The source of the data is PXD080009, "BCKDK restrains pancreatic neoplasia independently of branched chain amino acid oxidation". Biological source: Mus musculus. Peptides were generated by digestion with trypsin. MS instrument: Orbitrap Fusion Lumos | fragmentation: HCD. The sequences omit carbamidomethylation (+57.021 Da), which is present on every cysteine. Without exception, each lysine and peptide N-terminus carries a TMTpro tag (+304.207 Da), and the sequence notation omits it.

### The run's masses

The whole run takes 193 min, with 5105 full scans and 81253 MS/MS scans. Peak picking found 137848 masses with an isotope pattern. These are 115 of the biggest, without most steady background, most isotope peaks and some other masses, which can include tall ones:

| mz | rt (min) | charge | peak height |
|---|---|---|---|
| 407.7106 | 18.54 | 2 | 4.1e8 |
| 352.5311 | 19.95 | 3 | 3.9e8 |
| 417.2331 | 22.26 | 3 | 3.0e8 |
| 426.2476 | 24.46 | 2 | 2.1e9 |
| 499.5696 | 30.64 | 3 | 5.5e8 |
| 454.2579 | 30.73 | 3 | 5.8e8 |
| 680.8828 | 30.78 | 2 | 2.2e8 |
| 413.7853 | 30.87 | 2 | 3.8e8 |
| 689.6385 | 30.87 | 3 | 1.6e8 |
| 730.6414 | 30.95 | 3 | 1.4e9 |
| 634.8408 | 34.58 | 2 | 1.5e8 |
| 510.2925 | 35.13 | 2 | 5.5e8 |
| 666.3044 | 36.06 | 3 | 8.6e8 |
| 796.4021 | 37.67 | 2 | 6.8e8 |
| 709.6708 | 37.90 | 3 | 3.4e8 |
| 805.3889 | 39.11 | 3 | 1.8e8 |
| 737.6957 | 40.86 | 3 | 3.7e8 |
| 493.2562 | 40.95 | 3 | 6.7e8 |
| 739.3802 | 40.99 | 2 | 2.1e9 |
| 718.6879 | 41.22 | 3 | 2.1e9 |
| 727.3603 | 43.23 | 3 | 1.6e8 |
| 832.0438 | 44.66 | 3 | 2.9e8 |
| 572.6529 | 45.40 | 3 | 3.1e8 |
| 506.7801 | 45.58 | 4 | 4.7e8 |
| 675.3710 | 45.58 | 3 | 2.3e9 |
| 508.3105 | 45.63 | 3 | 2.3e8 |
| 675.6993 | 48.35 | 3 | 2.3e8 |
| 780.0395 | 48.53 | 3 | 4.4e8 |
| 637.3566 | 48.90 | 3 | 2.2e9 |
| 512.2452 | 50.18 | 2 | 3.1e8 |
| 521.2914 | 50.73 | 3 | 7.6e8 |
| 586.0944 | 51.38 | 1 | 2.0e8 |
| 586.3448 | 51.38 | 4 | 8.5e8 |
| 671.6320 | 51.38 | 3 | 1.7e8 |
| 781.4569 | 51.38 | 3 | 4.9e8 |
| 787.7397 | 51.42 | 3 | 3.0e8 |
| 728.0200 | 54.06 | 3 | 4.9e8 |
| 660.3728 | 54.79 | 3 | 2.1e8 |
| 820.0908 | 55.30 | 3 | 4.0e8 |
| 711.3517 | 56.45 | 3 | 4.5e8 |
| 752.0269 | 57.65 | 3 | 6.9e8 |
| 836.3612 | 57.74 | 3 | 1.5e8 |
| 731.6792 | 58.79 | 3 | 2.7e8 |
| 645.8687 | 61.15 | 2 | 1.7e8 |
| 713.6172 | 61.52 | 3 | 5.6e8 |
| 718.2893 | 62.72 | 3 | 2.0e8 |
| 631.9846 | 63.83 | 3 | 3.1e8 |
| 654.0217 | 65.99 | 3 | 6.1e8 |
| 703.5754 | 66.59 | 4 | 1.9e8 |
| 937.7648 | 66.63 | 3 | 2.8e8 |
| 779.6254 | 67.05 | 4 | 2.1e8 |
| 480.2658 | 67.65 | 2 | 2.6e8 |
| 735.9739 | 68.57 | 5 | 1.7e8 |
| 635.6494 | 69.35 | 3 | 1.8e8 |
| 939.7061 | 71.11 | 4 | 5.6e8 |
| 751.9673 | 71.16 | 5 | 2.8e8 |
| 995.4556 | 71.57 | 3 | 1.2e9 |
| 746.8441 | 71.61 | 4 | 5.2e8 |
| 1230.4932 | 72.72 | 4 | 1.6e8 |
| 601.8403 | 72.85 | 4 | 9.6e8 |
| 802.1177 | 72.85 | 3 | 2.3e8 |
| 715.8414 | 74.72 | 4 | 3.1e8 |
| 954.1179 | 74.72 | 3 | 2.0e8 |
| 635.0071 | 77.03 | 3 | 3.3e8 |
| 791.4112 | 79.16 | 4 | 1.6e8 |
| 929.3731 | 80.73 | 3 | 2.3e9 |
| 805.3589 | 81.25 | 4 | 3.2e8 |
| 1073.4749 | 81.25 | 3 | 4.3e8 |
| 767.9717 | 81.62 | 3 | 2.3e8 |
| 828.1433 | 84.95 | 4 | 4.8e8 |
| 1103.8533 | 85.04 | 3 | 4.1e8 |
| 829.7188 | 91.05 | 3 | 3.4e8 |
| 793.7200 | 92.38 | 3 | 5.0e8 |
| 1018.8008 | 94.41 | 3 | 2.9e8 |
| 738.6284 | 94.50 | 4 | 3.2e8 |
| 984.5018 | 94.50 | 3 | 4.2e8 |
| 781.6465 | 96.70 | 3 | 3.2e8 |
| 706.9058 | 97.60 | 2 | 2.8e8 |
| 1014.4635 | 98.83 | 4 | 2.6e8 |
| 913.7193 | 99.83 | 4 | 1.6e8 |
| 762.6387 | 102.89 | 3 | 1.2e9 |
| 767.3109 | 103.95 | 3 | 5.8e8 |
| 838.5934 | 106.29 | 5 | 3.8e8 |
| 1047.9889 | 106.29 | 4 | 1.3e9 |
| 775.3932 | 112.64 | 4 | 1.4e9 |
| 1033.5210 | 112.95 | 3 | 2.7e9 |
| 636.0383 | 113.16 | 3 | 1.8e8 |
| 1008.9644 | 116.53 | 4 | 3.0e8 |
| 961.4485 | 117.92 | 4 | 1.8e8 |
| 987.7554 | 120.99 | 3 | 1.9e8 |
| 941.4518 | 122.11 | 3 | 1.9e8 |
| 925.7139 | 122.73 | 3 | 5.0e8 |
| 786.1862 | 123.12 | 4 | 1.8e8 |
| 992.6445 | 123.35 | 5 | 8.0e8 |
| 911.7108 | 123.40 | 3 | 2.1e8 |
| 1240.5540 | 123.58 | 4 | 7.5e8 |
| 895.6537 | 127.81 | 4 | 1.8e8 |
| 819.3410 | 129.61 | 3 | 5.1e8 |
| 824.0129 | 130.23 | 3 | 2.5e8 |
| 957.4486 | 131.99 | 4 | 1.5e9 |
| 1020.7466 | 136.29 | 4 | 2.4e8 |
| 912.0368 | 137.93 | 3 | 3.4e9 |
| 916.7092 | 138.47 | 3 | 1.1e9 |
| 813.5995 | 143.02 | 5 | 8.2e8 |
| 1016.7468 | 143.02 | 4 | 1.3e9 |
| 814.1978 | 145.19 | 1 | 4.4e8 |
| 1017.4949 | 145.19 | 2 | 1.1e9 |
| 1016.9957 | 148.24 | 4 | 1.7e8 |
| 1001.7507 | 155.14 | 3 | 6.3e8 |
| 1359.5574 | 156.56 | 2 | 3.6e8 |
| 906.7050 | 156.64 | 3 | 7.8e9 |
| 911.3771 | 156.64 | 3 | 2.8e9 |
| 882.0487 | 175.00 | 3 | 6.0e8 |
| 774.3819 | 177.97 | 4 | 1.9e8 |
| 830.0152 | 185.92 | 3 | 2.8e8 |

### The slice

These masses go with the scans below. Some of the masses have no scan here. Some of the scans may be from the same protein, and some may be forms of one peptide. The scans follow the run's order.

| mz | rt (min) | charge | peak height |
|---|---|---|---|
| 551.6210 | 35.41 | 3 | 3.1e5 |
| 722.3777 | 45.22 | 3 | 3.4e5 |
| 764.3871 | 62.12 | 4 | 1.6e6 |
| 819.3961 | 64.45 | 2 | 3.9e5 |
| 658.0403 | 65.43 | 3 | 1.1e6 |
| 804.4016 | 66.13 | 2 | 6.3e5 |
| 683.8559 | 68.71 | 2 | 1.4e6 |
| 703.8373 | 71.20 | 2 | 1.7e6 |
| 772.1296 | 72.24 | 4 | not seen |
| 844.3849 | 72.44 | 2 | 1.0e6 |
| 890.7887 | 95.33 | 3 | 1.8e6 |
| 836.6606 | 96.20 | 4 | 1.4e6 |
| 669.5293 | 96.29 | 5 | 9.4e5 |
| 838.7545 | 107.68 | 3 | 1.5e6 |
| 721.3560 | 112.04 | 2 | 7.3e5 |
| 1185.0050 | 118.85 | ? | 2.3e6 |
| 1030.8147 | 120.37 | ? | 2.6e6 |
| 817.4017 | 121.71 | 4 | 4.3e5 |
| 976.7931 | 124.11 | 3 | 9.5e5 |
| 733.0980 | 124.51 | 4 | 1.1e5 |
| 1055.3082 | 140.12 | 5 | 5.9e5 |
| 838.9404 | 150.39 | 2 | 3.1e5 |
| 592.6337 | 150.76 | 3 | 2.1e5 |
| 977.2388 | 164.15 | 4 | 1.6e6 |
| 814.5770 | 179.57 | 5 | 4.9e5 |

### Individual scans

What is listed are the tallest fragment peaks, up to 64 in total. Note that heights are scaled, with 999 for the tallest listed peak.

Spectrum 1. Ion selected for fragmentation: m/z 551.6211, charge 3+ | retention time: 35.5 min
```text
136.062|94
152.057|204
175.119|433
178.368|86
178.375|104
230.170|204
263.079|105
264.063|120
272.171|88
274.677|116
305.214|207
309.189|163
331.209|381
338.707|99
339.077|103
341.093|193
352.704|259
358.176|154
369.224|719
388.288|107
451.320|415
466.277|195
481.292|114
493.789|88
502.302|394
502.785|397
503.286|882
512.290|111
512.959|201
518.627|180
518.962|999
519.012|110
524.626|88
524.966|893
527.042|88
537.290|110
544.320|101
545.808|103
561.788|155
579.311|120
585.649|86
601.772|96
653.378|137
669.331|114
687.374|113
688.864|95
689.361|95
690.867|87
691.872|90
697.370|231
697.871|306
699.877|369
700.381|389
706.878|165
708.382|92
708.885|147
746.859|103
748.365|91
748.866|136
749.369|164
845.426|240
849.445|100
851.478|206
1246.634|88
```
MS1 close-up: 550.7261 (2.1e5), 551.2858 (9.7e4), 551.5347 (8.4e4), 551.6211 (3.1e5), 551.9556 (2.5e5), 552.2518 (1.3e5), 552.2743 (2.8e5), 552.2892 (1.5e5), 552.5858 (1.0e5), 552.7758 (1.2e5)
What each peak is: 451.320 is y1 +K | 653.378 is y3 +SD | 851.478 is y5 +PT | 274.677 is b2 2+ +SR | 358.176 is b3 2+ +S(ph) | 601.772 is b8 2+ | 309.189 is b3-H3PO4 2+ | 352.704 is b4-H3PO4 2+ | 518.962 is p-H3PO4 3+ | 305.214 is tag ion
Peptide: SRS(ph)SPTSDK, probability 80%; else S(ph)RSSPTSDK, probability 10%; else SRSS(ph)PTSDK, probability 5%
Positional isomers that this scan does not fully resolve.
Source protein: Protein Shroom3 (Shroom3, Q9QXN0)

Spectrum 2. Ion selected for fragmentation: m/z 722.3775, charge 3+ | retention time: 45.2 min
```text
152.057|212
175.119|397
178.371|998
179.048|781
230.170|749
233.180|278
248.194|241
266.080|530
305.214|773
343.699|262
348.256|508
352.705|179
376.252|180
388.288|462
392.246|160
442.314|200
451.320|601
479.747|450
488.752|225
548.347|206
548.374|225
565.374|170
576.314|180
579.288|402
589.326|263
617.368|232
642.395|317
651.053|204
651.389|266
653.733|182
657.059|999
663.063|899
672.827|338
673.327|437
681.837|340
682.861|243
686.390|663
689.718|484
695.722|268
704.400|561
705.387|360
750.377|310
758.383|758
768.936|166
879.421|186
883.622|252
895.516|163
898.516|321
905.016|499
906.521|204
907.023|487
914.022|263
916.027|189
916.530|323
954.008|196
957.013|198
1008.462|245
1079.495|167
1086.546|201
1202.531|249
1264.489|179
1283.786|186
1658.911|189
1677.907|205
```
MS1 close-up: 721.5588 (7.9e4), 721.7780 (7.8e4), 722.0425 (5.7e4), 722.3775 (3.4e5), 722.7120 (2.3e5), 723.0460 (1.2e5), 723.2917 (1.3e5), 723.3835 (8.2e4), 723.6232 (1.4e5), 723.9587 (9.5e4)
What each peak is: 451.320 is y1 +K | 883.622 is y2 +K | 442.314 is y2 2+ | 392.246 is b1 +S | 548.347 is b2 +R | 617.368 is b3-H3PO4 | 704.400 is b4-H3PO4 | 352.705 is b4-H3PO4 2+ | 1264.489 is b8-H2O | 689.718 is p-H3PO4 3+ | 305.214 is tag ion
Peptide: SRS(ph)SPTS(ph)DKK, probability 40%; else SRSS(ph)PTS(ph)DKK, probability 20%; else SRS(ph)SPT(ph)SDKK, probability 10%; else SRSS(ph)PT(ph)SDKK, probability 5%; else something unlisted, probability 25%
Positional isomers that this scan does not fully resolve.
Source protein: Protein Shroom3 (Shroom3, Q9QXN0), if the peptide is right

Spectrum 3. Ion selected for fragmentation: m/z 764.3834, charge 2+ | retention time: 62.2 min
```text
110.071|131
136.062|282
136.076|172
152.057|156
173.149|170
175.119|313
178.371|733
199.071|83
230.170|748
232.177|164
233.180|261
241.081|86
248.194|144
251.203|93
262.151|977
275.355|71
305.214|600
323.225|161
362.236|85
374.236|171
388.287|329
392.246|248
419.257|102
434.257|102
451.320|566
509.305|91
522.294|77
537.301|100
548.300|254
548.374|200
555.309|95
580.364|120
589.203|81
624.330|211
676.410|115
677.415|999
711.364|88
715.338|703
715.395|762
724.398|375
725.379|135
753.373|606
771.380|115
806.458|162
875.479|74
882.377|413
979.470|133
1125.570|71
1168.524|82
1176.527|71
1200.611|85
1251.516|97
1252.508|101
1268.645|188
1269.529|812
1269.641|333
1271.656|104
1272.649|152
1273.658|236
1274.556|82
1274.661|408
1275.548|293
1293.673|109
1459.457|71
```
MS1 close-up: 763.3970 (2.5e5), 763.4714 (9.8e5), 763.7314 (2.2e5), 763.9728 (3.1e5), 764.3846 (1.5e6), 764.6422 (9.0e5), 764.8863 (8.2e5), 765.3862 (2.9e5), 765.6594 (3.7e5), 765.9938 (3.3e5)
What each peak is: 451.320 is y1 +K | 580.364 is y2 +E | 677.415 is y3 +P | 806.458 is y4 +E | 392.246 is b1 +S | 555.309 is b2 +Y | 875.479 is y5-H3PO4 | 537.301 is b2-H2O | 624.330 is b3-H3PO4 | 753.373 is b4-H3PO4 | 979.470 is b6-H3PO4 | 715.395 is p-H3PO4 2+ | 136.076 is imm(Y) | 305.214 is tag ion
Peptide: SYS(ph)EPEK, probability 99%
Source protein: Protein Shroom3 (Shroom3, Q9QXN0) (or a close relative)

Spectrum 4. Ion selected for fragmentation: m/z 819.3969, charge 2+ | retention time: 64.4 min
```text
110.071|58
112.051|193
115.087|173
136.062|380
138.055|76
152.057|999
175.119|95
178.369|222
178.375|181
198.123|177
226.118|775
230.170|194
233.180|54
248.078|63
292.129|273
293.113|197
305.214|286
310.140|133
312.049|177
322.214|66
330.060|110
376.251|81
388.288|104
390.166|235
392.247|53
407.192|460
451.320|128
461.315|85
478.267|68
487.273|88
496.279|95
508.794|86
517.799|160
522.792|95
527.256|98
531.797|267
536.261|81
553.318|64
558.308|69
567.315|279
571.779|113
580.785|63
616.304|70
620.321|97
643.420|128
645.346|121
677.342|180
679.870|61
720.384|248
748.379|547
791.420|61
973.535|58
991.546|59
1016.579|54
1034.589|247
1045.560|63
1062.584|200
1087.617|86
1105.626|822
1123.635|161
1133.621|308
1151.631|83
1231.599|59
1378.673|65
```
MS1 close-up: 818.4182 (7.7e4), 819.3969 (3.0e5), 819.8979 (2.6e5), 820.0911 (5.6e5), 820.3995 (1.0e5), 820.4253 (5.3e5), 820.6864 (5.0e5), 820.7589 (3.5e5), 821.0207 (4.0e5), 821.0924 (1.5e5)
What each peak is: 310.140 is y2 +QY | 407.192 is y3 +P | 461.315 is b1 +R | 580.785 is b8 2+ | 1231.599 is b9 +A | 616.304 is b9 2+ | 292.129 is y2-H2O | 293.113 is y2-NH3 | 390.166 is y3-NH3 | 643.420 is b3-H3PO4 | 991.546 is b7-H3PO4 | 496.279 is b7-H3PO4 2+ | 536.261 is b7-H2O 2+ | 1062.584 is b8-H3PO4 | 531.797 is b8-H3PO4 2+ | 571.779 is b8-H2O 2+ | 1133.621 is b9-H3PO4 | 567.315 is b9-H3PO4 2+ | 679.870 is b11-H3PO4 2+ | 305.214 is tag ion
Peptide: RLS(ph)SSSSAAPQY, probability 35%; else RLSSSSS(ph)AAPQY, probability 30%; else RLSSSS(ph)SAAPQY, probability 20%; else RLSSS(ph)SSAAPQY, probability 10%
Positional isomers that this scan does not fully resolve.
Source protein: Protein Shroom3 (Shroom3, Q9QXN0)

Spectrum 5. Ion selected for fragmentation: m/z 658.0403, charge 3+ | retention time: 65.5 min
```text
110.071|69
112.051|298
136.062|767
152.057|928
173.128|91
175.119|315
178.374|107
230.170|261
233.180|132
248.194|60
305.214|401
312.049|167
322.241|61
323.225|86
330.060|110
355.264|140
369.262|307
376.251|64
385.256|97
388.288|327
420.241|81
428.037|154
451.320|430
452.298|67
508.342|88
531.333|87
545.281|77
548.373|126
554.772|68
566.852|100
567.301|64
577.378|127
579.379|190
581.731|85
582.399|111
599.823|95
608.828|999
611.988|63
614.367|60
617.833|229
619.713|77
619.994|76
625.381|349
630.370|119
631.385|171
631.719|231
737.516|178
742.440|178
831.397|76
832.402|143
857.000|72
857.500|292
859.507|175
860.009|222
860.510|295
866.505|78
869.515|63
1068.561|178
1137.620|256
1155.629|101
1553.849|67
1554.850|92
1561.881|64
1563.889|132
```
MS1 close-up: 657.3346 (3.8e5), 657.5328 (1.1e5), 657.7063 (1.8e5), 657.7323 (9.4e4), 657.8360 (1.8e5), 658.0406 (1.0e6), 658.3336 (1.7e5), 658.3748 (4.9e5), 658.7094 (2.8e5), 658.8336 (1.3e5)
What each peak is: 451.320 is y1 +K | 579.379 is y2 +Q | 742.440 is y3 +Y | 737.516 is b1 +K | 369.262 is b1 2+ | 1137.620 is y8-H3PO4 | 452.298 is b3-H3PO4 2+ | 531.333 is b5-H3PO4 2+ | 566.852 is b6-H3PO4 2+ | 625.381 is p-H3PO4 3+ | 305.214 is tag ion
Peptide: KPS(ph)SAAYQK, probability 90%; else KPSS(ph)AAYQK, probability 5%
Positional isomers that this scan does not fully resolve.
Source protein: Syndecan-2 (Sdc2, P43407)

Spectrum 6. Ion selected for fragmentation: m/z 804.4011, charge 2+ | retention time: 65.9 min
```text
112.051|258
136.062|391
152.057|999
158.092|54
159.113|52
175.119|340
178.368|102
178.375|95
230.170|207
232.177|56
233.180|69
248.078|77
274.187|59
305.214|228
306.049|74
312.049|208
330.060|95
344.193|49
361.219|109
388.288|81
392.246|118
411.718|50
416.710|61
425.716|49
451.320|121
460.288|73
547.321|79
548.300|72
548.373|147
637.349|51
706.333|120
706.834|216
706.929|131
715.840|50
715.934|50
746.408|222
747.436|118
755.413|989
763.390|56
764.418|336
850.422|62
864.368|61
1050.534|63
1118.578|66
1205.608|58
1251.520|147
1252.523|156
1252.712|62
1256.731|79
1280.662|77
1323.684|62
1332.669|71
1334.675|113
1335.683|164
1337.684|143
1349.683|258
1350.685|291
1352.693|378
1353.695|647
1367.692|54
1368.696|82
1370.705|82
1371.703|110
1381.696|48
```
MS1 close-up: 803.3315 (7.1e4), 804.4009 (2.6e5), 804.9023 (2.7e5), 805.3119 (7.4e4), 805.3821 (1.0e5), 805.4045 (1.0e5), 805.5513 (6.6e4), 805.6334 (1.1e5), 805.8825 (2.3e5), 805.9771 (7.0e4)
What each peak is: 175.119 is y1 +R | 274.187 is y2 +V | 361.219 is y3 +S | 460.288 is y4 +V | 547.321 is y5 +S | 747.436 is y7 +SL | 392.246 is b1 +S | 637.349 is b4 +GST | 158.092 is y1-NH3 | 344.193 is y3-NH3 | 1118.578 is y12-H3PO4 | 763.390 is b6-H3PO4 | 850.422 is b7-H3PO4 | 1050.534 is b9-H3PO4 | 755.413 is p-H3PO4 2+ | 305.214 is tag ion
Peptide: SGSTGS(ph)SLSVSVR, probability 90%
Source protein: Brefeldin A-inhibited guanine nucleotide-exchange protein 3 (Arfgef3, Q3UGY8)

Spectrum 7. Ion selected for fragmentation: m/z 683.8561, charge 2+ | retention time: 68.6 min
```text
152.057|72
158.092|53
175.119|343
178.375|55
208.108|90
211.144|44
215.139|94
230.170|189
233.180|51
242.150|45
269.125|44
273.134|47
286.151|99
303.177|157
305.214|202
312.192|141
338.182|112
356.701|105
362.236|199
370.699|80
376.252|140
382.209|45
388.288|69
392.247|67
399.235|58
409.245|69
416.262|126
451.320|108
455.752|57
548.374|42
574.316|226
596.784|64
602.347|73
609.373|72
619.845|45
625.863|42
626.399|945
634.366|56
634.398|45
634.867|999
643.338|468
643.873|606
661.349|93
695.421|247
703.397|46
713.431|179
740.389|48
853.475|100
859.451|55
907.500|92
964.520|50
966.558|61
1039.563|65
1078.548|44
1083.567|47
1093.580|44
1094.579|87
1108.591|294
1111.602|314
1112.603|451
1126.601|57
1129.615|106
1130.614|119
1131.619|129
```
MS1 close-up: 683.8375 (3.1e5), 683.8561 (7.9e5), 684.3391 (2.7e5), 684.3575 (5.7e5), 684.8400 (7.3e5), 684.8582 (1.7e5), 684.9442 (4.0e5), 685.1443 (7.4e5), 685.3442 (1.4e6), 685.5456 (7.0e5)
What each peak is: 175.119 is y1 +R | 303.177 is y2 +Q | 416.262 is y3 +L | 626.399 is y5 +PL | 362.236 is b1 +G | 574.316 is b3 +PD | 158.092 is y1-NH3 | 286.151 is y2-NH3 | 399.235 is y3-NH3 | 609.373 is y5-NH3 | 695.421 is y6-H3PO4 | 907.500 is y8-H3PO4 | 643.338 is b4-H3PO4 | 740.389 is b5-H3PO4 | 853.475 is b6-H3PO4 | 966.558 is b7-H3PO4 | 634.867 is p-H3PO4 2+ | 211.144 is int PL | 242.150 is int LQ | 305.214 is tag ion
Peptide: GPDS(ph)PLLQR, probability 99%
Source protein: Brefeldin A-inhibited guanine nucleotide-exchange protein 3 (Arfgef3, Q3UGY8)

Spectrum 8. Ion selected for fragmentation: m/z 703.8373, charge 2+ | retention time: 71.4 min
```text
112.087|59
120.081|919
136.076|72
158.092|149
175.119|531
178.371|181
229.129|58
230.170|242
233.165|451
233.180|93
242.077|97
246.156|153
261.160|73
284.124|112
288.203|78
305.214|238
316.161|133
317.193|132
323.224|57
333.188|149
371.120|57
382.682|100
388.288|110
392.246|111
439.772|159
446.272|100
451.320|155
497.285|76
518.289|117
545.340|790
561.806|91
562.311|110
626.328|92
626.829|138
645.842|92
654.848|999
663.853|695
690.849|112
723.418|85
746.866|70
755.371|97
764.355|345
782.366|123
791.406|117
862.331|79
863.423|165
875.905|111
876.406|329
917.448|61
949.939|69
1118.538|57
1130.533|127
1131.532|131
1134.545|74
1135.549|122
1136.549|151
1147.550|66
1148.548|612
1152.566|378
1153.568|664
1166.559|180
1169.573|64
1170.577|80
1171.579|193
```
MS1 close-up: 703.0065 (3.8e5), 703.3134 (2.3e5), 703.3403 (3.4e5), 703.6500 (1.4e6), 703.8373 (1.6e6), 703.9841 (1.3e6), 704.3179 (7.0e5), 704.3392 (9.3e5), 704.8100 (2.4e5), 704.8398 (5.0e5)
What each peak is: 175.119 is y1 +R | 246.156 is y2 +A | 333.188 is y3 +S | 446.272 is y4 +I | 545.340 is y5 +V | 791.406 is y7 +MD | 392.246 is b1 +S | 862.331 is b5 | 158.092 is y1-NH3 | 229.129 is y2-NH3 | 316.161 is y3-NH3 | 917.448 is y9-H3PO4 | 518.289 is b3-H3PO4 | 764.355 is b5-H3PO4 | 863.423 is b6-H3PO4 | 654.848 is p-H3PO4 2+ | 112.087 is imm(R-NH3) | 305.214 is tag ion
Peptide: SGS(ph)MDVISAR, probability 98%
Source protein: Protein Shroom3 (Shroom3, Q9QXN0)

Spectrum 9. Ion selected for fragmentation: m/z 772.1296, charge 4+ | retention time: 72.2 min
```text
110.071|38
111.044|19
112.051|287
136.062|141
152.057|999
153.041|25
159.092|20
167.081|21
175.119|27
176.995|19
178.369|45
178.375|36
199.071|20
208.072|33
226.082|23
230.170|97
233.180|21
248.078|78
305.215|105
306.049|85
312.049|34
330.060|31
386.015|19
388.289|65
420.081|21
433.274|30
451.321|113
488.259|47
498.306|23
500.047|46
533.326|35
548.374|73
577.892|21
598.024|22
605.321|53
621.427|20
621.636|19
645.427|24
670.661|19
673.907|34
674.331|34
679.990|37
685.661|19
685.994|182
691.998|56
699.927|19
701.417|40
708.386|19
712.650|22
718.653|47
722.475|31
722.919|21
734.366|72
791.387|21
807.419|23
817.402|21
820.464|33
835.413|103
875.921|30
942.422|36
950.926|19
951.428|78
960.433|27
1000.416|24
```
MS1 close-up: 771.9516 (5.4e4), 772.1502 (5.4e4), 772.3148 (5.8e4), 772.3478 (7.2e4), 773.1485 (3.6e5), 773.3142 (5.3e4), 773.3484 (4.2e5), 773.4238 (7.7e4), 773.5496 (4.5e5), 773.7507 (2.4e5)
What each peak is: 451.321 is y1 +K | 621.427 is y3 +GL | 722.475 is y4 +T | 577.892 is y5 2+ +K | 699.927 is y7 2+ +DE | 433.274 is b1 +Q | 605.321 is b3 +GD | 734.366 is b4 +E | 835.413 is b5 +T | 820.464 is y10-H3PO4 2+ | 817.402 is b5-H2O | 807.419 is a5 | 305.215 is tag ion
Peptide: QGDETPSTNNGS(ph)DDEKTGLK, probability 75%; else QGDETPS(ph)TNNGSDDEKTGLK, probability 10%; else QGDETPST(ph)NNGSDDEKTGLK, probability 5%
Positional isomers that this scan does not fully resolve.
Source protein: Rab GTPase-activating protein 1 (Rabgap1, A2AWA9)

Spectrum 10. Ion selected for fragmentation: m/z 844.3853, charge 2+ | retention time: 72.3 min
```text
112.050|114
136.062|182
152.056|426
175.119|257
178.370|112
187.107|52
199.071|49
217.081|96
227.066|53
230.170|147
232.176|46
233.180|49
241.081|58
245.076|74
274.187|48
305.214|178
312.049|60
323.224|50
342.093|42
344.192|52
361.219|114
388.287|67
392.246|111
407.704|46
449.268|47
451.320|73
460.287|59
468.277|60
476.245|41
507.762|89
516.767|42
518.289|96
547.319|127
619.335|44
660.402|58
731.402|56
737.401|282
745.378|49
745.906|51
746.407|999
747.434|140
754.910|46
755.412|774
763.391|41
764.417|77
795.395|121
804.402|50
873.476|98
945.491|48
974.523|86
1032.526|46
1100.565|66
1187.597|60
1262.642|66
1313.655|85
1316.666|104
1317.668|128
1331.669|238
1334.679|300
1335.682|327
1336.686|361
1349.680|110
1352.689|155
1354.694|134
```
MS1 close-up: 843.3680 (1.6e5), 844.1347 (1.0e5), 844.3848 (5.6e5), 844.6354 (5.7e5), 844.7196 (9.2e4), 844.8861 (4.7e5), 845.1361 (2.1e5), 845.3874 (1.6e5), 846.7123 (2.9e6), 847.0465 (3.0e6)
Compared with scan 6, this peptide measures about 79.97 Da heavier. The peaks in common include scan 6's b1, y1, y2, y3, y4, y5 and y7.
What each peak is: 175.119 is y1 +R | 274.187 is y2 +V | 361.219 is y3 +S | 460.287 is y4 +V | 547.319 is y5 +S | 660.402 is y6 +L | 747.434 is y7 +S | 392.246 is b1 +S | 449.268 is b2 +G | 344.192 is y3-NH3 | 873.476 is y9-H3PO4 | 974.523 is y10-H3PO4 | 518.289 is b3-H3PO4 | 619.335 is b4-H3PO4 | 795.395 is p-H3PO4 2+ | 305.214 is tag ion
Peptide: SGS(ph)TGS(ph)SLSVSVR, probability 75%; else SGS(ph)TGSS(ph)LSVSVR, probability 20%
Positional isomers that this scan does not fully resolve.
Source protein: Brefeldin A-inhibited guanine nucleotide-exchange protein 3 (Arfgef3, Q3UGY8)

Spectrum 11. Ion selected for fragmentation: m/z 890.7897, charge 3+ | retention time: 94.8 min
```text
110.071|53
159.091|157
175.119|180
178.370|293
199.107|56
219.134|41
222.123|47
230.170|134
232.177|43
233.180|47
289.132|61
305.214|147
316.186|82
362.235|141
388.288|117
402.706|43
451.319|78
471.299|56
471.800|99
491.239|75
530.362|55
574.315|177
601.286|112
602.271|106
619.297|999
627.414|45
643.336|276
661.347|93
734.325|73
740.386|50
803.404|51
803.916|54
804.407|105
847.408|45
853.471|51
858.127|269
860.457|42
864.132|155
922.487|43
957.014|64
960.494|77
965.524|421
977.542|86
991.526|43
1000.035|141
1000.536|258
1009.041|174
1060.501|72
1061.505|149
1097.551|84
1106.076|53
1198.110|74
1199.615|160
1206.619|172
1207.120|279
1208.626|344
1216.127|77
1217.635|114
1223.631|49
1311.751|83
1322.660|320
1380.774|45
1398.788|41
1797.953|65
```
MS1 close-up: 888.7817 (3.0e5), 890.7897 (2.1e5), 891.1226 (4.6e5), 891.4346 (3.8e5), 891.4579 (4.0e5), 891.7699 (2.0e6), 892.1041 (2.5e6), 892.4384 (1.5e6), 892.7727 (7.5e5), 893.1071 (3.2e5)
Compared with scan 7, this peptide measures about 1303.65 Da heavier. Shared peaks include that scan's b1, b3 and y1.
What each peak is: 175.119 is y1 +R | 491.239 is y4 +GQM | 619.297 is y5 +Q | 734.325 is y6 +D | 847.408 is y7 +I | 960.494 is y8 +L | 1097.551 is y9 +H | 1322.660 is y11 +PQ | 803.916 is y13 2+ +QR | 860.457 is y14 2+ +L | 965.524 is y16 2+ +PL | 362.235 is b1 +G | 574.315 is b3 +PD | 289.132 is y2-NH3 | 602.271 is y5-NH3 | 957.014 is y16-NH3 2+ | 1000.035 is y17-H3PO4 2+ | 1106.076 is y19-H3PO4 2+ | 643.336 is b4-H3PO4 | 740.386 is b5-H3PO4 | 853.471 is b6-H3PO4 | 977.542 is b15-H3PO4 2+ | 858.127 is p-H3PO4 3+ | 110.071 is imm(H) | 305.214 is tag ion | 1000.536 is y17-H3PO4 2+ iso1
Peptide: GPDS(ph)PLLQRPQHLIDQGQMR, probability 99%
Source protein: Brefeldin A-inhibited guanine nucleotide-exchange protein 3 (Arfgef3, Q3UGY8)

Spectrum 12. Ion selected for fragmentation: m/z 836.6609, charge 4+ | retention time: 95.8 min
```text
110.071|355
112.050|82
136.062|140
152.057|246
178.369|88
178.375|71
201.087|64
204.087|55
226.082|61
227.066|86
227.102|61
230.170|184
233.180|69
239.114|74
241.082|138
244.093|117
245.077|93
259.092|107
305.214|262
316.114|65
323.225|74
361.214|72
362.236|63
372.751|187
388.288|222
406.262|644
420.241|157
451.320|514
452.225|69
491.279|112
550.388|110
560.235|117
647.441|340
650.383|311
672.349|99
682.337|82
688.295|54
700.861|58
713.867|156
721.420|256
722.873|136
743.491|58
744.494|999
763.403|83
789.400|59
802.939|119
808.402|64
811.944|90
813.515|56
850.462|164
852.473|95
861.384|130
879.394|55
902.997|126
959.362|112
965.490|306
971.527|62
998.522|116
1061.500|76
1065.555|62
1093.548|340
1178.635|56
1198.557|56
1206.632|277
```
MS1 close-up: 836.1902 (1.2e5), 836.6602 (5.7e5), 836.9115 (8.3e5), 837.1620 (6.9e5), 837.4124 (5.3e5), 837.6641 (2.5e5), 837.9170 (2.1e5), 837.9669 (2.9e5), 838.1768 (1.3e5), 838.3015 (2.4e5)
What each peak is: 451.320 is y1 +K | 550.388 is y2 +V | 647.441 is y3 +P | 744.494 is y4 +P | 372.751 is y4 2+ | 406.262 is b1 +T | 650.383 is b3 +PF | 721.420 is b4 +A | 850.462 is b5 +E | 965.490 is b6 +D | 1093.548 is b7 +Q | 1206.632 is b8 +L | 672.349 is b9 2+ +H | 813.515 is y5-H3PO4 | 713.867 is b10-H3PO4 2+ | 763.403 is b11-H3PO4 2+ | 1065.555 is a7 | 1178.635 is a8 | 201.087 is int AE | 227.066 is int ED-H2O | 227.102 is int PE | 244.093 is int DQ | 245.077 is int ED | 316.114 is int AED | 560.235 is int PFAED | 688.295 is int PFAEDQ | 110.071 is imm(H) | 305.214 is tag ion
Peptide: TPFAEDQLHT(ph)VPERSPENS(ph)PPVK, probability 60%; else TPFAEDQLHT(ph)VPERS(ph)PENSPPVK, probability 20%; else TPFAEDQLHTVPERS(ph)PENS(ph)PPVK, probability 15%
Positional isomers that this scan does not fully resolve.
Source protein: Protein Shroom3 (Shroom3, Q9QXN0)

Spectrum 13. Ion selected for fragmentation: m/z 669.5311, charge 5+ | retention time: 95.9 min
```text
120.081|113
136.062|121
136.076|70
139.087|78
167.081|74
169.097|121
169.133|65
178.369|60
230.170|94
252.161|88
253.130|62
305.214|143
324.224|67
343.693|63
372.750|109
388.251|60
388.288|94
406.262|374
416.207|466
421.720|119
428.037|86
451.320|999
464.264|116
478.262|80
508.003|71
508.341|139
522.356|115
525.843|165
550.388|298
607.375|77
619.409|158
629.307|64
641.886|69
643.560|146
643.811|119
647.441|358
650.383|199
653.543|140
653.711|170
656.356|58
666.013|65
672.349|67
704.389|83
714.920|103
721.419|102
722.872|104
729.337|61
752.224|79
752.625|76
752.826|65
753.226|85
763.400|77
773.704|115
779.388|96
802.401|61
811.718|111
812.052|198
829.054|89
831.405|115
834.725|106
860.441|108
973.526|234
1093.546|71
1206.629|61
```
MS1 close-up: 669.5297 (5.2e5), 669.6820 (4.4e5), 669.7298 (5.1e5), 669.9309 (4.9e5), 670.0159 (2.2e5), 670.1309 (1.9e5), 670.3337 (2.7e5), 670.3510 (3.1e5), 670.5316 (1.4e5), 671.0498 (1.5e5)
What each peak is: 451.320 is y1 +K | 550.388 is y2 +V | 647.441 is y3 +P | 324.224 is y3 2+ | 372.750 is y4 2+ +P | 406.262 is b1 +T | 650.383 is b3 +PF | 721.419 is b4 +A | 1093.546 is b7 +EDQ | 1206.629 is b8 +L | 672.349 is b9 2+ +H | 722.872 is b10 2+ +T | 773.704 is b17 3+ | 811.718 is b18 3+ +N | 763.400 is b11-H2O 2+ | 120.081 is imm(F) | 305.214 is tag ion | 812.052 is b18 3+ iso1
Peptide: TPFAEDQLHTVPERS(ph)PENS(ph)PPVK, probability 80%; else TPFAEDQLHT(ph)VPERS(ph)PENSPPVK, probability 10%; else TPFAEDQLHT(ph)VPERSPENS(ph)PPVK, probability 5%
Positional isomers that this scan does not fully resolve.
Source protein: Protein Shroom3 (Shroom3, Q9QXN0)

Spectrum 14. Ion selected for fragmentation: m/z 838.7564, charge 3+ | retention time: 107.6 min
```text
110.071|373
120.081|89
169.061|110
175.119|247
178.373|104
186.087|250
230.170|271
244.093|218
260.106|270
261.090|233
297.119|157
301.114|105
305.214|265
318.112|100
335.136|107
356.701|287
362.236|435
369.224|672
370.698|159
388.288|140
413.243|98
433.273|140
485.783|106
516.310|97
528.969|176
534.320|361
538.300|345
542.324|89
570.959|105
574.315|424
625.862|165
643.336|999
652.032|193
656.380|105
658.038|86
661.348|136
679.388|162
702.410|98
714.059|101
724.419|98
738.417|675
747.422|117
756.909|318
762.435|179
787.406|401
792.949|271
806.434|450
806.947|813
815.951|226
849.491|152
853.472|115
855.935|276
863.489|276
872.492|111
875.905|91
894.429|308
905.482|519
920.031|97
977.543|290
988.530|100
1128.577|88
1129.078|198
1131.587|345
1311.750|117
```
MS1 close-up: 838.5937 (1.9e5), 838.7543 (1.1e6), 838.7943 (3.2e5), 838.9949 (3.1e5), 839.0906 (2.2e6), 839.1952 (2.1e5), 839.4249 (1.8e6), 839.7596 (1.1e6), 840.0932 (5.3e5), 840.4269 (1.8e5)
Relative to scan 11, the neutral mass is about 156.10 Da lighter. The peaks in common include scan 11's b1 and b3. Moved by the same mass: scan 11's y4 to 335.136 (y3 here).
What each peak is: 335.136 is y3 +GQM | 362.236 is b1 +G | 574.315 is b3 +PD | 787.406 is b11 2+ | 855.935 is b12 2+ +H | 260.106 is y2-H2O | 261.090 is y2-NH3 | 318.112 is y3-NH3 | 643.336 is b4-H3PO4 | 853.472 is b6-H3PO4 | 625.862 is b9-H3PO4 2+ | 738.417 is b11-H3PO4 2+ | 806.947 is b12-H3PO4 2+ | 863.489 is b13-H3PO4 2+ | 920.031 is b14-H3PO4 2+ | 977.543 is b15-H3PO4 2+ | 301.114 is int DQG | 110.071 is imm(H) | 305.214 is tag ion
Peptide: GPDS(ph)PLLQRPQHLIDQGQM, probability 99%
Source protein: Brefeldin A-inhibited guanine nucleotide-exchange protein 3 (Arfgef3, Q3UGY8)

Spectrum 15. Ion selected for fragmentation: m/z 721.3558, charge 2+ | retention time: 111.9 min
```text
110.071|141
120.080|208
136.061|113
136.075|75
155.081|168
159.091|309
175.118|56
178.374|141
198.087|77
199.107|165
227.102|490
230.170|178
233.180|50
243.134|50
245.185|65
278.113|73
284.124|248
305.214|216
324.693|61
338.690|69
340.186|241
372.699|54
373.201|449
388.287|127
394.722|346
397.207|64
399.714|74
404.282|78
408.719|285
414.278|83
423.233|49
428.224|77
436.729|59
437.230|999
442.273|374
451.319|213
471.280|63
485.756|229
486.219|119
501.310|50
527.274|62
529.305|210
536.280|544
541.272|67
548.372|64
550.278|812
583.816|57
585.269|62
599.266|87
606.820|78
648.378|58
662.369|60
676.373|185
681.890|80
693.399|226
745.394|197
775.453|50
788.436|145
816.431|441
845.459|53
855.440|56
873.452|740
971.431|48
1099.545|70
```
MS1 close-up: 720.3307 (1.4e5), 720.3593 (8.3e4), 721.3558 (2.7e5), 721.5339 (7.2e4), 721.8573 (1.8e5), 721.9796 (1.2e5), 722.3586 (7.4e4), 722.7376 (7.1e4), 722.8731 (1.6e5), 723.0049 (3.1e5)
What each peak is: 245.185 is y2 +LL | 471.280 is y4 +PE | 442.273 is b1 +H | 529.305 is b2 +S | 676.373 is b3 +F | 971.431 is b6 +S(ph)AG | 486.219 is b6 2+ | 599.266 is b8 2+ +PE | 745.394 is b4-H3PO4 | 816.431 is b5-H3PO4 | 408.719 is b5-H3PO4 2+ | 873.452 is b6-H3PO4 | 437.230 is b6-H3PO4 2+ | 485.756 is b7-H3PO4 2+ | 1099.545 is b8-H3PO4 | 550.278 is b8-H3PO4 2+ | 606.820 is b9-H3PO4 2+ | 414.278 is a1 | 501.310 is a2 | 648.378 is a3 | 155.081 is int GP | 199.107 is int PE-CO | 227.102 is int PE | 243.134 is int EL | 284.124 is int GPE | 340.186 is int PEL | 397.207 is int GPEL | 110.071 is imm(H) | 120.080 is imm(F) | 305.214 is tag ion
Peptide: HSFS(ph)AGPELL, probability 99%
Source protein: Brefeldin A-inhibited guanine nucleotide-exchange protein 3 (Arfgef3, Q3UGY8)

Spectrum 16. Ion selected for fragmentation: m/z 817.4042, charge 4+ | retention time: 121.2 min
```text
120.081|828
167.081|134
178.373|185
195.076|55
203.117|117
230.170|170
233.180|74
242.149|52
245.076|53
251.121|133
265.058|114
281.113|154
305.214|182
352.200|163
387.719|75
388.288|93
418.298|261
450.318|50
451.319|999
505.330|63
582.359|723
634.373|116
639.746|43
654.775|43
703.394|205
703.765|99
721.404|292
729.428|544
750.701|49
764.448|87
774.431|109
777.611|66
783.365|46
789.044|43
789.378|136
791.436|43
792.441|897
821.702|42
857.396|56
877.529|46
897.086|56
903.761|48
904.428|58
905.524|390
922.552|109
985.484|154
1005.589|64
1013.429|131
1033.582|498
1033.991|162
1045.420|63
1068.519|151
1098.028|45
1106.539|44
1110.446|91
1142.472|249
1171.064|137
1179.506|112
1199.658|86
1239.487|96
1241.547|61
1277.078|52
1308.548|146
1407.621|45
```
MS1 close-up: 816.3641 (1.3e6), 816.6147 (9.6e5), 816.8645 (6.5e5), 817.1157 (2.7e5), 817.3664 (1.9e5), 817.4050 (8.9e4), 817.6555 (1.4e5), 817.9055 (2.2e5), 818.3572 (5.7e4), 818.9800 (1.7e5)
What each peak is: 451.319 is y1 +K | 582.359 is y2 +M | 729.428 is y3 +F | 985.484 is y14 2+ | 418.298 is b1 +I | 505.330 is b2 +S | 634.373 is b3 +E | 721.404 is b4 +S | 792.441 is b5 +A | 905.524 is b6 +L | 1033.582 is b7 +Q | 1098.028 is b17 2+ | 1068.519 is y16-H3PO4 2+ | 703.394 is b4-H2O | 774.431 is b5-H2O | 1199.658 is b9-H3PO4 | 1106.539 is b18-H3PO4 2+ | 1171.064 is b19-H3PO4 2+ | 764.448 is a5 | 877.529 is a6 | 1005.589 is a7 | 242.149 is int LQ | 245.076 is int DE | 265.058 is int PS(ph) | 120.081 is imm(F) | 305.214 is tag ion
Peptide: ISESALQPS(ph)PPPRGDYDDEVFMK, probability 99%
Source protein: Protein Shroom3 (Shroom3, Q9QXN0)

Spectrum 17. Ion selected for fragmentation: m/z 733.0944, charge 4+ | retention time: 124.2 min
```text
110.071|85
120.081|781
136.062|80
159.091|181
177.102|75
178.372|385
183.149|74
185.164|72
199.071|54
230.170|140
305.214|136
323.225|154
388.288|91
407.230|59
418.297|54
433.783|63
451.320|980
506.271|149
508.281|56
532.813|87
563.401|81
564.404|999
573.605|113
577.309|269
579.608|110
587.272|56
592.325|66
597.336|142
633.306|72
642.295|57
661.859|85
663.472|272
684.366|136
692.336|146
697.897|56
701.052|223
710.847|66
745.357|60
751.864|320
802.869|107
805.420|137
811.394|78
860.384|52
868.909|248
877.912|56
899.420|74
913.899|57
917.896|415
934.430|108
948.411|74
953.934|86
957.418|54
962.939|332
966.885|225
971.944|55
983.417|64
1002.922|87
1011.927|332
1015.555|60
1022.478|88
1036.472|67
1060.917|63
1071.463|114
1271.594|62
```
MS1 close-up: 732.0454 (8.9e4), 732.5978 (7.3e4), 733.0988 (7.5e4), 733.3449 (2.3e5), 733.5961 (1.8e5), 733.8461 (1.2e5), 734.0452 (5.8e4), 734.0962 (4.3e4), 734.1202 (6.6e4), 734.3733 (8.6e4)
What each peak is: 506.271 is y4 | 577.309 is y5 +A | 692.336 is y6 +D | 805.420 is y7 +L | 1015.555 is y9 +PL | 508.281 is y9 2+ | 592.325 is b3 +EAS | 633.306 is b8 2+ | 913.899 is b13 2+ | 957.418 is b14 2+ +S | 751.864 is b11-H3PO4 2+ | 948.411 is b14-H2O 2+ | 120.081 is imm(F) | 159.091 is imm(W) | 305.214 is tag ion
Peptide: EASWSEDRPGT(ph)PESPLLDAPFSR as its M+1 isotope, probability 55%; else EASWS(ph)EDRPGTPESPLLDAPFSR as its M+1 isotope, probability 20%; else something unlisted, probability 25%
Positional isomers that this scan does not fully resolve.
Source protein: Protein Shroom3 (Shroom3, Q9QXN0), if the peptide is right

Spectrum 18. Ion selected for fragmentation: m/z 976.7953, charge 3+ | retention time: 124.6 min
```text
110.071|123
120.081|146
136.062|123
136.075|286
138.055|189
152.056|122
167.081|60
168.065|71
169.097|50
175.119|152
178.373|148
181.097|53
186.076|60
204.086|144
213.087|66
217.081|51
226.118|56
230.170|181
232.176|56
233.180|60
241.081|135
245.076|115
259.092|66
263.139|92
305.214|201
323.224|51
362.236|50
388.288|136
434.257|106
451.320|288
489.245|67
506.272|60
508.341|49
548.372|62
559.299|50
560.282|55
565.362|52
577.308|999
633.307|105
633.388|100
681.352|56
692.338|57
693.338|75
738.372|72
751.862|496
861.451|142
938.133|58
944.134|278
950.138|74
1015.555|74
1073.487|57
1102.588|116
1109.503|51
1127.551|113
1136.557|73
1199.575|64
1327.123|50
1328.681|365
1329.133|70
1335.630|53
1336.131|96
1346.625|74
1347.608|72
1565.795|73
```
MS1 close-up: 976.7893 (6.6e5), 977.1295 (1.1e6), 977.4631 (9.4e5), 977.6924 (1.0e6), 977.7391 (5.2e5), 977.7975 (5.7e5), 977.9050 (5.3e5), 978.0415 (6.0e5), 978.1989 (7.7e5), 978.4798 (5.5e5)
What each peak is: 175.119 is y1 +R | 506.272 is y4 +PFS | 577.308 is y5 +A | 692.338 is y6 +D | 1015.555 is y9 +PLL | 1102.588 is y10 +S | 1328.681 is y12 +PE | 434.257 is b1 +E | 1109.503 is b7 | 633.307 is b8 2+ +R | 489.245 is y4-NH3 | 559.299 is y5-H2O | 560.282 is y5-NH3 | 1565.795 is y15-H3PO4 | 861.451 is y16-H3PO4 2+ | 751.862 is b11-H3PO4 2+ | 1127.551 is b18-H3PO4 2+ | 944.134 is p-H3PO4 3+ | 169.097 is int AP | 217.081 is int SE | 245.076 is int ED | 120.081 is imm(F) | 305.214 is tag ion
Peptide: EASWSEDRPGT(ph)PESPLLDAPFSR, probability 90%
Source protein: Protein Shroom3 (Shroom3, Q9QXN0)

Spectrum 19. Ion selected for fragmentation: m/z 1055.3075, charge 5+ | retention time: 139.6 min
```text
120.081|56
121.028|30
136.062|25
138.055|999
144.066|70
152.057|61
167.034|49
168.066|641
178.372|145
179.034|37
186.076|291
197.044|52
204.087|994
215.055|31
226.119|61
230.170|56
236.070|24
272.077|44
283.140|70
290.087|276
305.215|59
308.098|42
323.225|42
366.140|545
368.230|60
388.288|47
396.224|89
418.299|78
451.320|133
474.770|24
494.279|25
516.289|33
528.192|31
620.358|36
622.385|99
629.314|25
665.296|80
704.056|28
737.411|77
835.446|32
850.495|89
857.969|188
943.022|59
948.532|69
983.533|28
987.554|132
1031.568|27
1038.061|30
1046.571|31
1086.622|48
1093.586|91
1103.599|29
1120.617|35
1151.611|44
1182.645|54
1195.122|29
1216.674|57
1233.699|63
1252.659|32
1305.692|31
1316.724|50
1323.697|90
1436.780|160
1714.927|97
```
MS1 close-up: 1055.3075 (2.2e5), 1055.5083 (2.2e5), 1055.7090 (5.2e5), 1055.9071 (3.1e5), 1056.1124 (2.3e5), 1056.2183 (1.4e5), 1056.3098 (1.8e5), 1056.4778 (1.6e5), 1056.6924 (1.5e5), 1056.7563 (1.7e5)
What each peak is: nothing assigned
Peptide: no reliable match

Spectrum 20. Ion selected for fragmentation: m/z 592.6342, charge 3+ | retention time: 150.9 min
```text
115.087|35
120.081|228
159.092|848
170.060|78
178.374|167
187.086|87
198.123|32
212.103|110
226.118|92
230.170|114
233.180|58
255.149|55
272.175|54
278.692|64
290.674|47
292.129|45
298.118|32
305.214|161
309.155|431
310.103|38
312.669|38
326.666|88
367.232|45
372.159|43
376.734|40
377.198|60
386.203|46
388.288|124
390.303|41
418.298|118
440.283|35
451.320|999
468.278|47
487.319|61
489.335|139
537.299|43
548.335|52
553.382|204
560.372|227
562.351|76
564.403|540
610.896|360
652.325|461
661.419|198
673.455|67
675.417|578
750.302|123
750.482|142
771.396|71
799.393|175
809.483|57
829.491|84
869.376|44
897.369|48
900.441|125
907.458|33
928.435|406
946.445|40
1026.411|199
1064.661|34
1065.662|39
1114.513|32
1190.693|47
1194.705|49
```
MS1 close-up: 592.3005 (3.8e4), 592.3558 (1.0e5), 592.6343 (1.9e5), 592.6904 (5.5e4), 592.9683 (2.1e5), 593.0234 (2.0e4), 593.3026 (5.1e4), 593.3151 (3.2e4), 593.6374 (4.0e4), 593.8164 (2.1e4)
What each peak is: 451.320 is y1 +K | 564.403 is y2 +L | 750.482 is y3 +W | 468.278 is b1 +Y | 750.302 is b3 +S(ph)D | 897.369 is b4 +F | 1026.411 is b5 +E | 367.232 is y3-NH3 2+ | 537.299 is b2-H3PO4 | 652.325 is b3-H3PO4 | 799.393 is b4-H3PO4 | 928.435 is b5-H3PO4 | 1114.513 is b6-H3PO4 | 440.283 is a1 | 869.376 is a4 | 120.081 is imm(F) | 159.092 is imm(W) | 305.214 is tag ion
Peptide: YS(ph)DFEWLK, probability 99%
Source protein: Sorting nexin-12 (Snx12, O70493)

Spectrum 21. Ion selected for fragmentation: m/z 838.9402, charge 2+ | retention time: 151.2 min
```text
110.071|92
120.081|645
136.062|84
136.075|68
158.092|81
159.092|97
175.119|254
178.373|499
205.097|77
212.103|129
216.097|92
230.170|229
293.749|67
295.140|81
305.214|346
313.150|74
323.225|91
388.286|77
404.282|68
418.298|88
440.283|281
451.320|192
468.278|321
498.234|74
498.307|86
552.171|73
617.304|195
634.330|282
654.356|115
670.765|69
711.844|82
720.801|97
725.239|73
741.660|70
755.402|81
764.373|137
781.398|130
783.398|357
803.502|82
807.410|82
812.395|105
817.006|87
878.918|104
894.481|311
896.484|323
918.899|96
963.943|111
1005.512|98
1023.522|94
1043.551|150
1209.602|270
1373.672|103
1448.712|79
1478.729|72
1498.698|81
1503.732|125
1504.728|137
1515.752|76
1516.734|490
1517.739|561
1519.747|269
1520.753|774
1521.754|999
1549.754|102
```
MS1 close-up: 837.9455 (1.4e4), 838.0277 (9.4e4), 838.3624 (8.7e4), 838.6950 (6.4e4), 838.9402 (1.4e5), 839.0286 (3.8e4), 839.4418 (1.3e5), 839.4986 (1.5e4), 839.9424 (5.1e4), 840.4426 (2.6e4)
What each peak is: 175.119 is y1 +R | 634.330 is y5 | 781.398 is y6 +F | 894.481 is y7 +I | 1023.522 is y8 +E | 1209.602 is y9 +W | 468.278 is b1 +Y | 654.356 is b2 +W | 783.398 is b3 +E | 896.484 is b4 +I | 1043.551 is b5 +F | 158.092 is y1-NH3 | 617.304 is y5-NH3 | 764.373 is y6-NH3 | 1005.512 is y8-H2O | 440.283 is a1 | 755.402 is a3 | 295.140 is int PNT-H2O | 313.150 is int PNT | 120.081 is imm(F) | 136.075 is imm(Y) | 159.092 is imm(W) | 305.214 is tag ion
Peptide: YWEIFPNTFR, probability 99%
Source protein: Decorin (Dcn, P28654)

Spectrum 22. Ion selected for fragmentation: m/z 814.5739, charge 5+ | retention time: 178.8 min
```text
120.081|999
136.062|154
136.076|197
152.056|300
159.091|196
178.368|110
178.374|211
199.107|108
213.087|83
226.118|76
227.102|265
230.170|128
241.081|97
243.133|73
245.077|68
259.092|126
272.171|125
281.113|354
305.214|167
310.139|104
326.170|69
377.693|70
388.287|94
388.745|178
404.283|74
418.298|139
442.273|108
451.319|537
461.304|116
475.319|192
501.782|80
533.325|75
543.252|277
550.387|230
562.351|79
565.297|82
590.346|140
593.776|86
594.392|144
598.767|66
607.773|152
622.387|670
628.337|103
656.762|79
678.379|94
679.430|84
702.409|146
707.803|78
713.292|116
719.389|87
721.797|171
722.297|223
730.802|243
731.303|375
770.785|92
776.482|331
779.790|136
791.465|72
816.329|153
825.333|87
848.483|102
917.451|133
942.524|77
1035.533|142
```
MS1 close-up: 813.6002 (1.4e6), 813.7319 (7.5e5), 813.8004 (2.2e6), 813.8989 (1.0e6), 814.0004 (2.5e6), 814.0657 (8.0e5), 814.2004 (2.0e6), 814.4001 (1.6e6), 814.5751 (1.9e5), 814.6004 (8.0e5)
What each peak is: 451.319 is y1 +K | 550.387 is y2 +V | 679.430 is y3 +E | 776.482 is y4 +P | 388.745 is y4 2+ | 418.298 is b1 +I | 475.319 is b2 +G | 622.387 is b3 +F | 848.483 is b5 +PE | 594.392 is a3 | 326.170 is int PEV | 120.081 is imm(F) | 136.076 is imm(Y) | 305.214 is tag ion
Peptide: IGFPET(ph)AEEELEEIAS(ph)ENSDSIYSSTPEVK, probability 10%; else IGFPET(ph)AEEELEEIASENSDSIYSST(ph)PEVK, probability 10%; else IGFPET(ph)AEEELEEIASENSDSIYS(ph)STPEVK, probability 10%; else IGFPET(ph)AEEELEEIASENSDSIYSS(ph)TPEVK, probability 10%; else something unlisted, probability 60%
Positional isomers that this scan does not fully resolve.
Source protein: Serine-threonine kinase receptor-associated protein (Strap, Q9Z1Z2), if the peptide is right

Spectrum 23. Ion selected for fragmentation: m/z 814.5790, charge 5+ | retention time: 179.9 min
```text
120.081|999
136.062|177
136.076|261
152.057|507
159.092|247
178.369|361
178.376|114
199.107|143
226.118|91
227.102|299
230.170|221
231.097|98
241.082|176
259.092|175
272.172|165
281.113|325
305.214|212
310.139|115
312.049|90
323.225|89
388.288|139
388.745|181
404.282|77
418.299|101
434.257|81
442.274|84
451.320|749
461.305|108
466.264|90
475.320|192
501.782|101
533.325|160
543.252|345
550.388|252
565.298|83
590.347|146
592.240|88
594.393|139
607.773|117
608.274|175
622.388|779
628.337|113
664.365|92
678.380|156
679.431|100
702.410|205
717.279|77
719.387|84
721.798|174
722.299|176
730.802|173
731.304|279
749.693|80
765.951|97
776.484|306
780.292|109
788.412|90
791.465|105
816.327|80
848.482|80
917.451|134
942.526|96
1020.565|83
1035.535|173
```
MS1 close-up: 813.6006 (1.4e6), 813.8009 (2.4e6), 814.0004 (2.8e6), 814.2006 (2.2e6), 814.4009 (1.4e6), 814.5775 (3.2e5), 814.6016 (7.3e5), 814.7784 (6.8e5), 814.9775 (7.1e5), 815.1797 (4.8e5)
What each peak is: 451.320 is y1 +K | 550.388 is y2 +V | 679.431 is y3 +E | 776.484 is y4 +P | 388.745 is y4 2+ | 418.299 is b1 +I | 475.320 is b2 +G | 622.388 is b3 +F | 848.482 is b5 +PE | 594.393 is a3 | 120.081 is imm(F) | 136.076 is imm(Y) | 305.214 is tag ion
Peptide: IGFPET(ph)AEEELEEIAS(ph)ENSDSIYSSTPEVK, probability 10%; else IGFPET(ph)AEEELEEIASENSDSIYSST(ph)PEVK, probability 10%; else IGFPET(ph)AEEELEEIASENSDSIYS(ph)STPEVK, probability 10%; else IGFPET(ph)AEEELEEIASENS(ph)DSIYSSTPEVK, probability 10%; else something unlisted, probability 60%
Positional isomers that this scan does not fully resolve.
Source protein: Serine-threonine kinase receptor-associated protein (Strap, Q9Z1Z2), if the peptide is right

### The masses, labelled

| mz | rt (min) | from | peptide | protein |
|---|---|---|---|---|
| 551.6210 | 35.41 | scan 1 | SRS(ph)SPTSDK (site uncertain) | Shroom3 |
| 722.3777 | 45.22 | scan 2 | SRS(ph)SPTS(ph)DKK (only a guess) | Shroom3, if the peptide is right |
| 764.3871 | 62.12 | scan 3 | SYS(ph)EPEK | Shroom3 (or a close relative) |
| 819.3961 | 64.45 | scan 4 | RLS(ph)SSSSAAPQY (site uncertain) | Shroom3 |
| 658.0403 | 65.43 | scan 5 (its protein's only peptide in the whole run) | KPS(ph)SAAYQK (site uncertain) | Sdc2 (rests on one peptide) |
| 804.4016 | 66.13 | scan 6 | SGSTGS(ph)SLSVSVR | Arfgef3 |
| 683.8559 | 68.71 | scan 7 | GPDS(ph)PLLQR | Arfgef3 |
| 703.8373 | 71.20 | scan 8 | SGS(ph)MDVISAR | Shroom3 |
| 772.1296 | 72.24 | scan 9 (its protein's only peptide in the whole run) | QGDETPSTNNGS(ph)DDEKTGLK (site uncertain) | Rabgap1 (rests on one peptide) |
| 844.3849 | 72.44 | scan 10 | SGS(ph)TGS(ph)SLSVSVR (site uncertain) | Arfgef3 |
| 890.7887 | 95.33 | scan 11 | GPDS(ph)PLLQRPQHLIDQGQMR | Arfgef3 |
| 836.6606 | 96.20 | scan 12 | TPFAEDQLHT(ph)VPERSPENS(ph)PPVK (site uncertain) | Shroom3 |
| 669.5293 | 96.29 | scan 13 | TPFAEDQLHTVPERS(ph)PENS(ph)PPVK (site uncertain) | Shroom3 |
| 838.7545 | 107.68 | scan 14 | GPDS(ph)PLLQRPQHLIDQGQM | Arfgef3 |
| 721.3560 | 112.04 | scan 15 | HSFS(ph)AGPELL | Arfgef3 |
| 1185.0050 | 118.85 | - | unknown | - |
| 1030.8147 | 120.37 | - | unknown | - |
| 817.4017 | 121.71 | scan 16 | ISESALQPS(ph)PPPRGDYDDEVFMK | Shroom3 |
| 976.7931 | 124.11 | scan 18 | EASWSEDRPGT(ph)PESPLLDAPFSR | Shroom3 |
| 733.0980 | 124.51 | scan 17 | EASWSEDRPGT(ph)PESPLLDAPFSR as its M+1 isotope (uncertain) | Shroom3, if the peptide is right |
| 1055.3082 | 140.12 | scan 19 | unknown | - |
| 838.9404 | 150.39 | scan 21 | YWEIFPNTFR | Dcn |
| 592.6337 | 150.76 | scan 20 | YS(ph)DFEWLK | Snx12 |
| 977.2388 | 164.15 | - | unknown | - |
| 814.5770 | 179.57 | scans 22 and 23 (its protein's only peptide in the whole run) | IGFPET(ph)AEEELEEIAS(ph)ENSDSIYSSTPEVK (only a guess) | Strap, if the peptide is right (rests on one peptide) |

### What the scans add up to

- Scans 1, 3, 4, 8, 12, 13, 16 and 18: 7 peptides of Protein Shroom3 (Shroom3, Q9QXN0). These scans cover residues 283-292, 425-447, 753-764, 899-921, 1012-1018, 1238-1246 and 1476-1498 of its 1986 residues. 1 of the peptides could also come from a close relative. Scans 2 and 17 may belong here too.
- Scans 6, 7, 10, 11, 14 and 15: 5 peptides of Brefeldin A-inhibited guanine nucleotide-exchange protein 3 (Arfgef3, Q3UGY8). These scans cover residues 2051-2080 and 2088-2100 of its 2170 residues.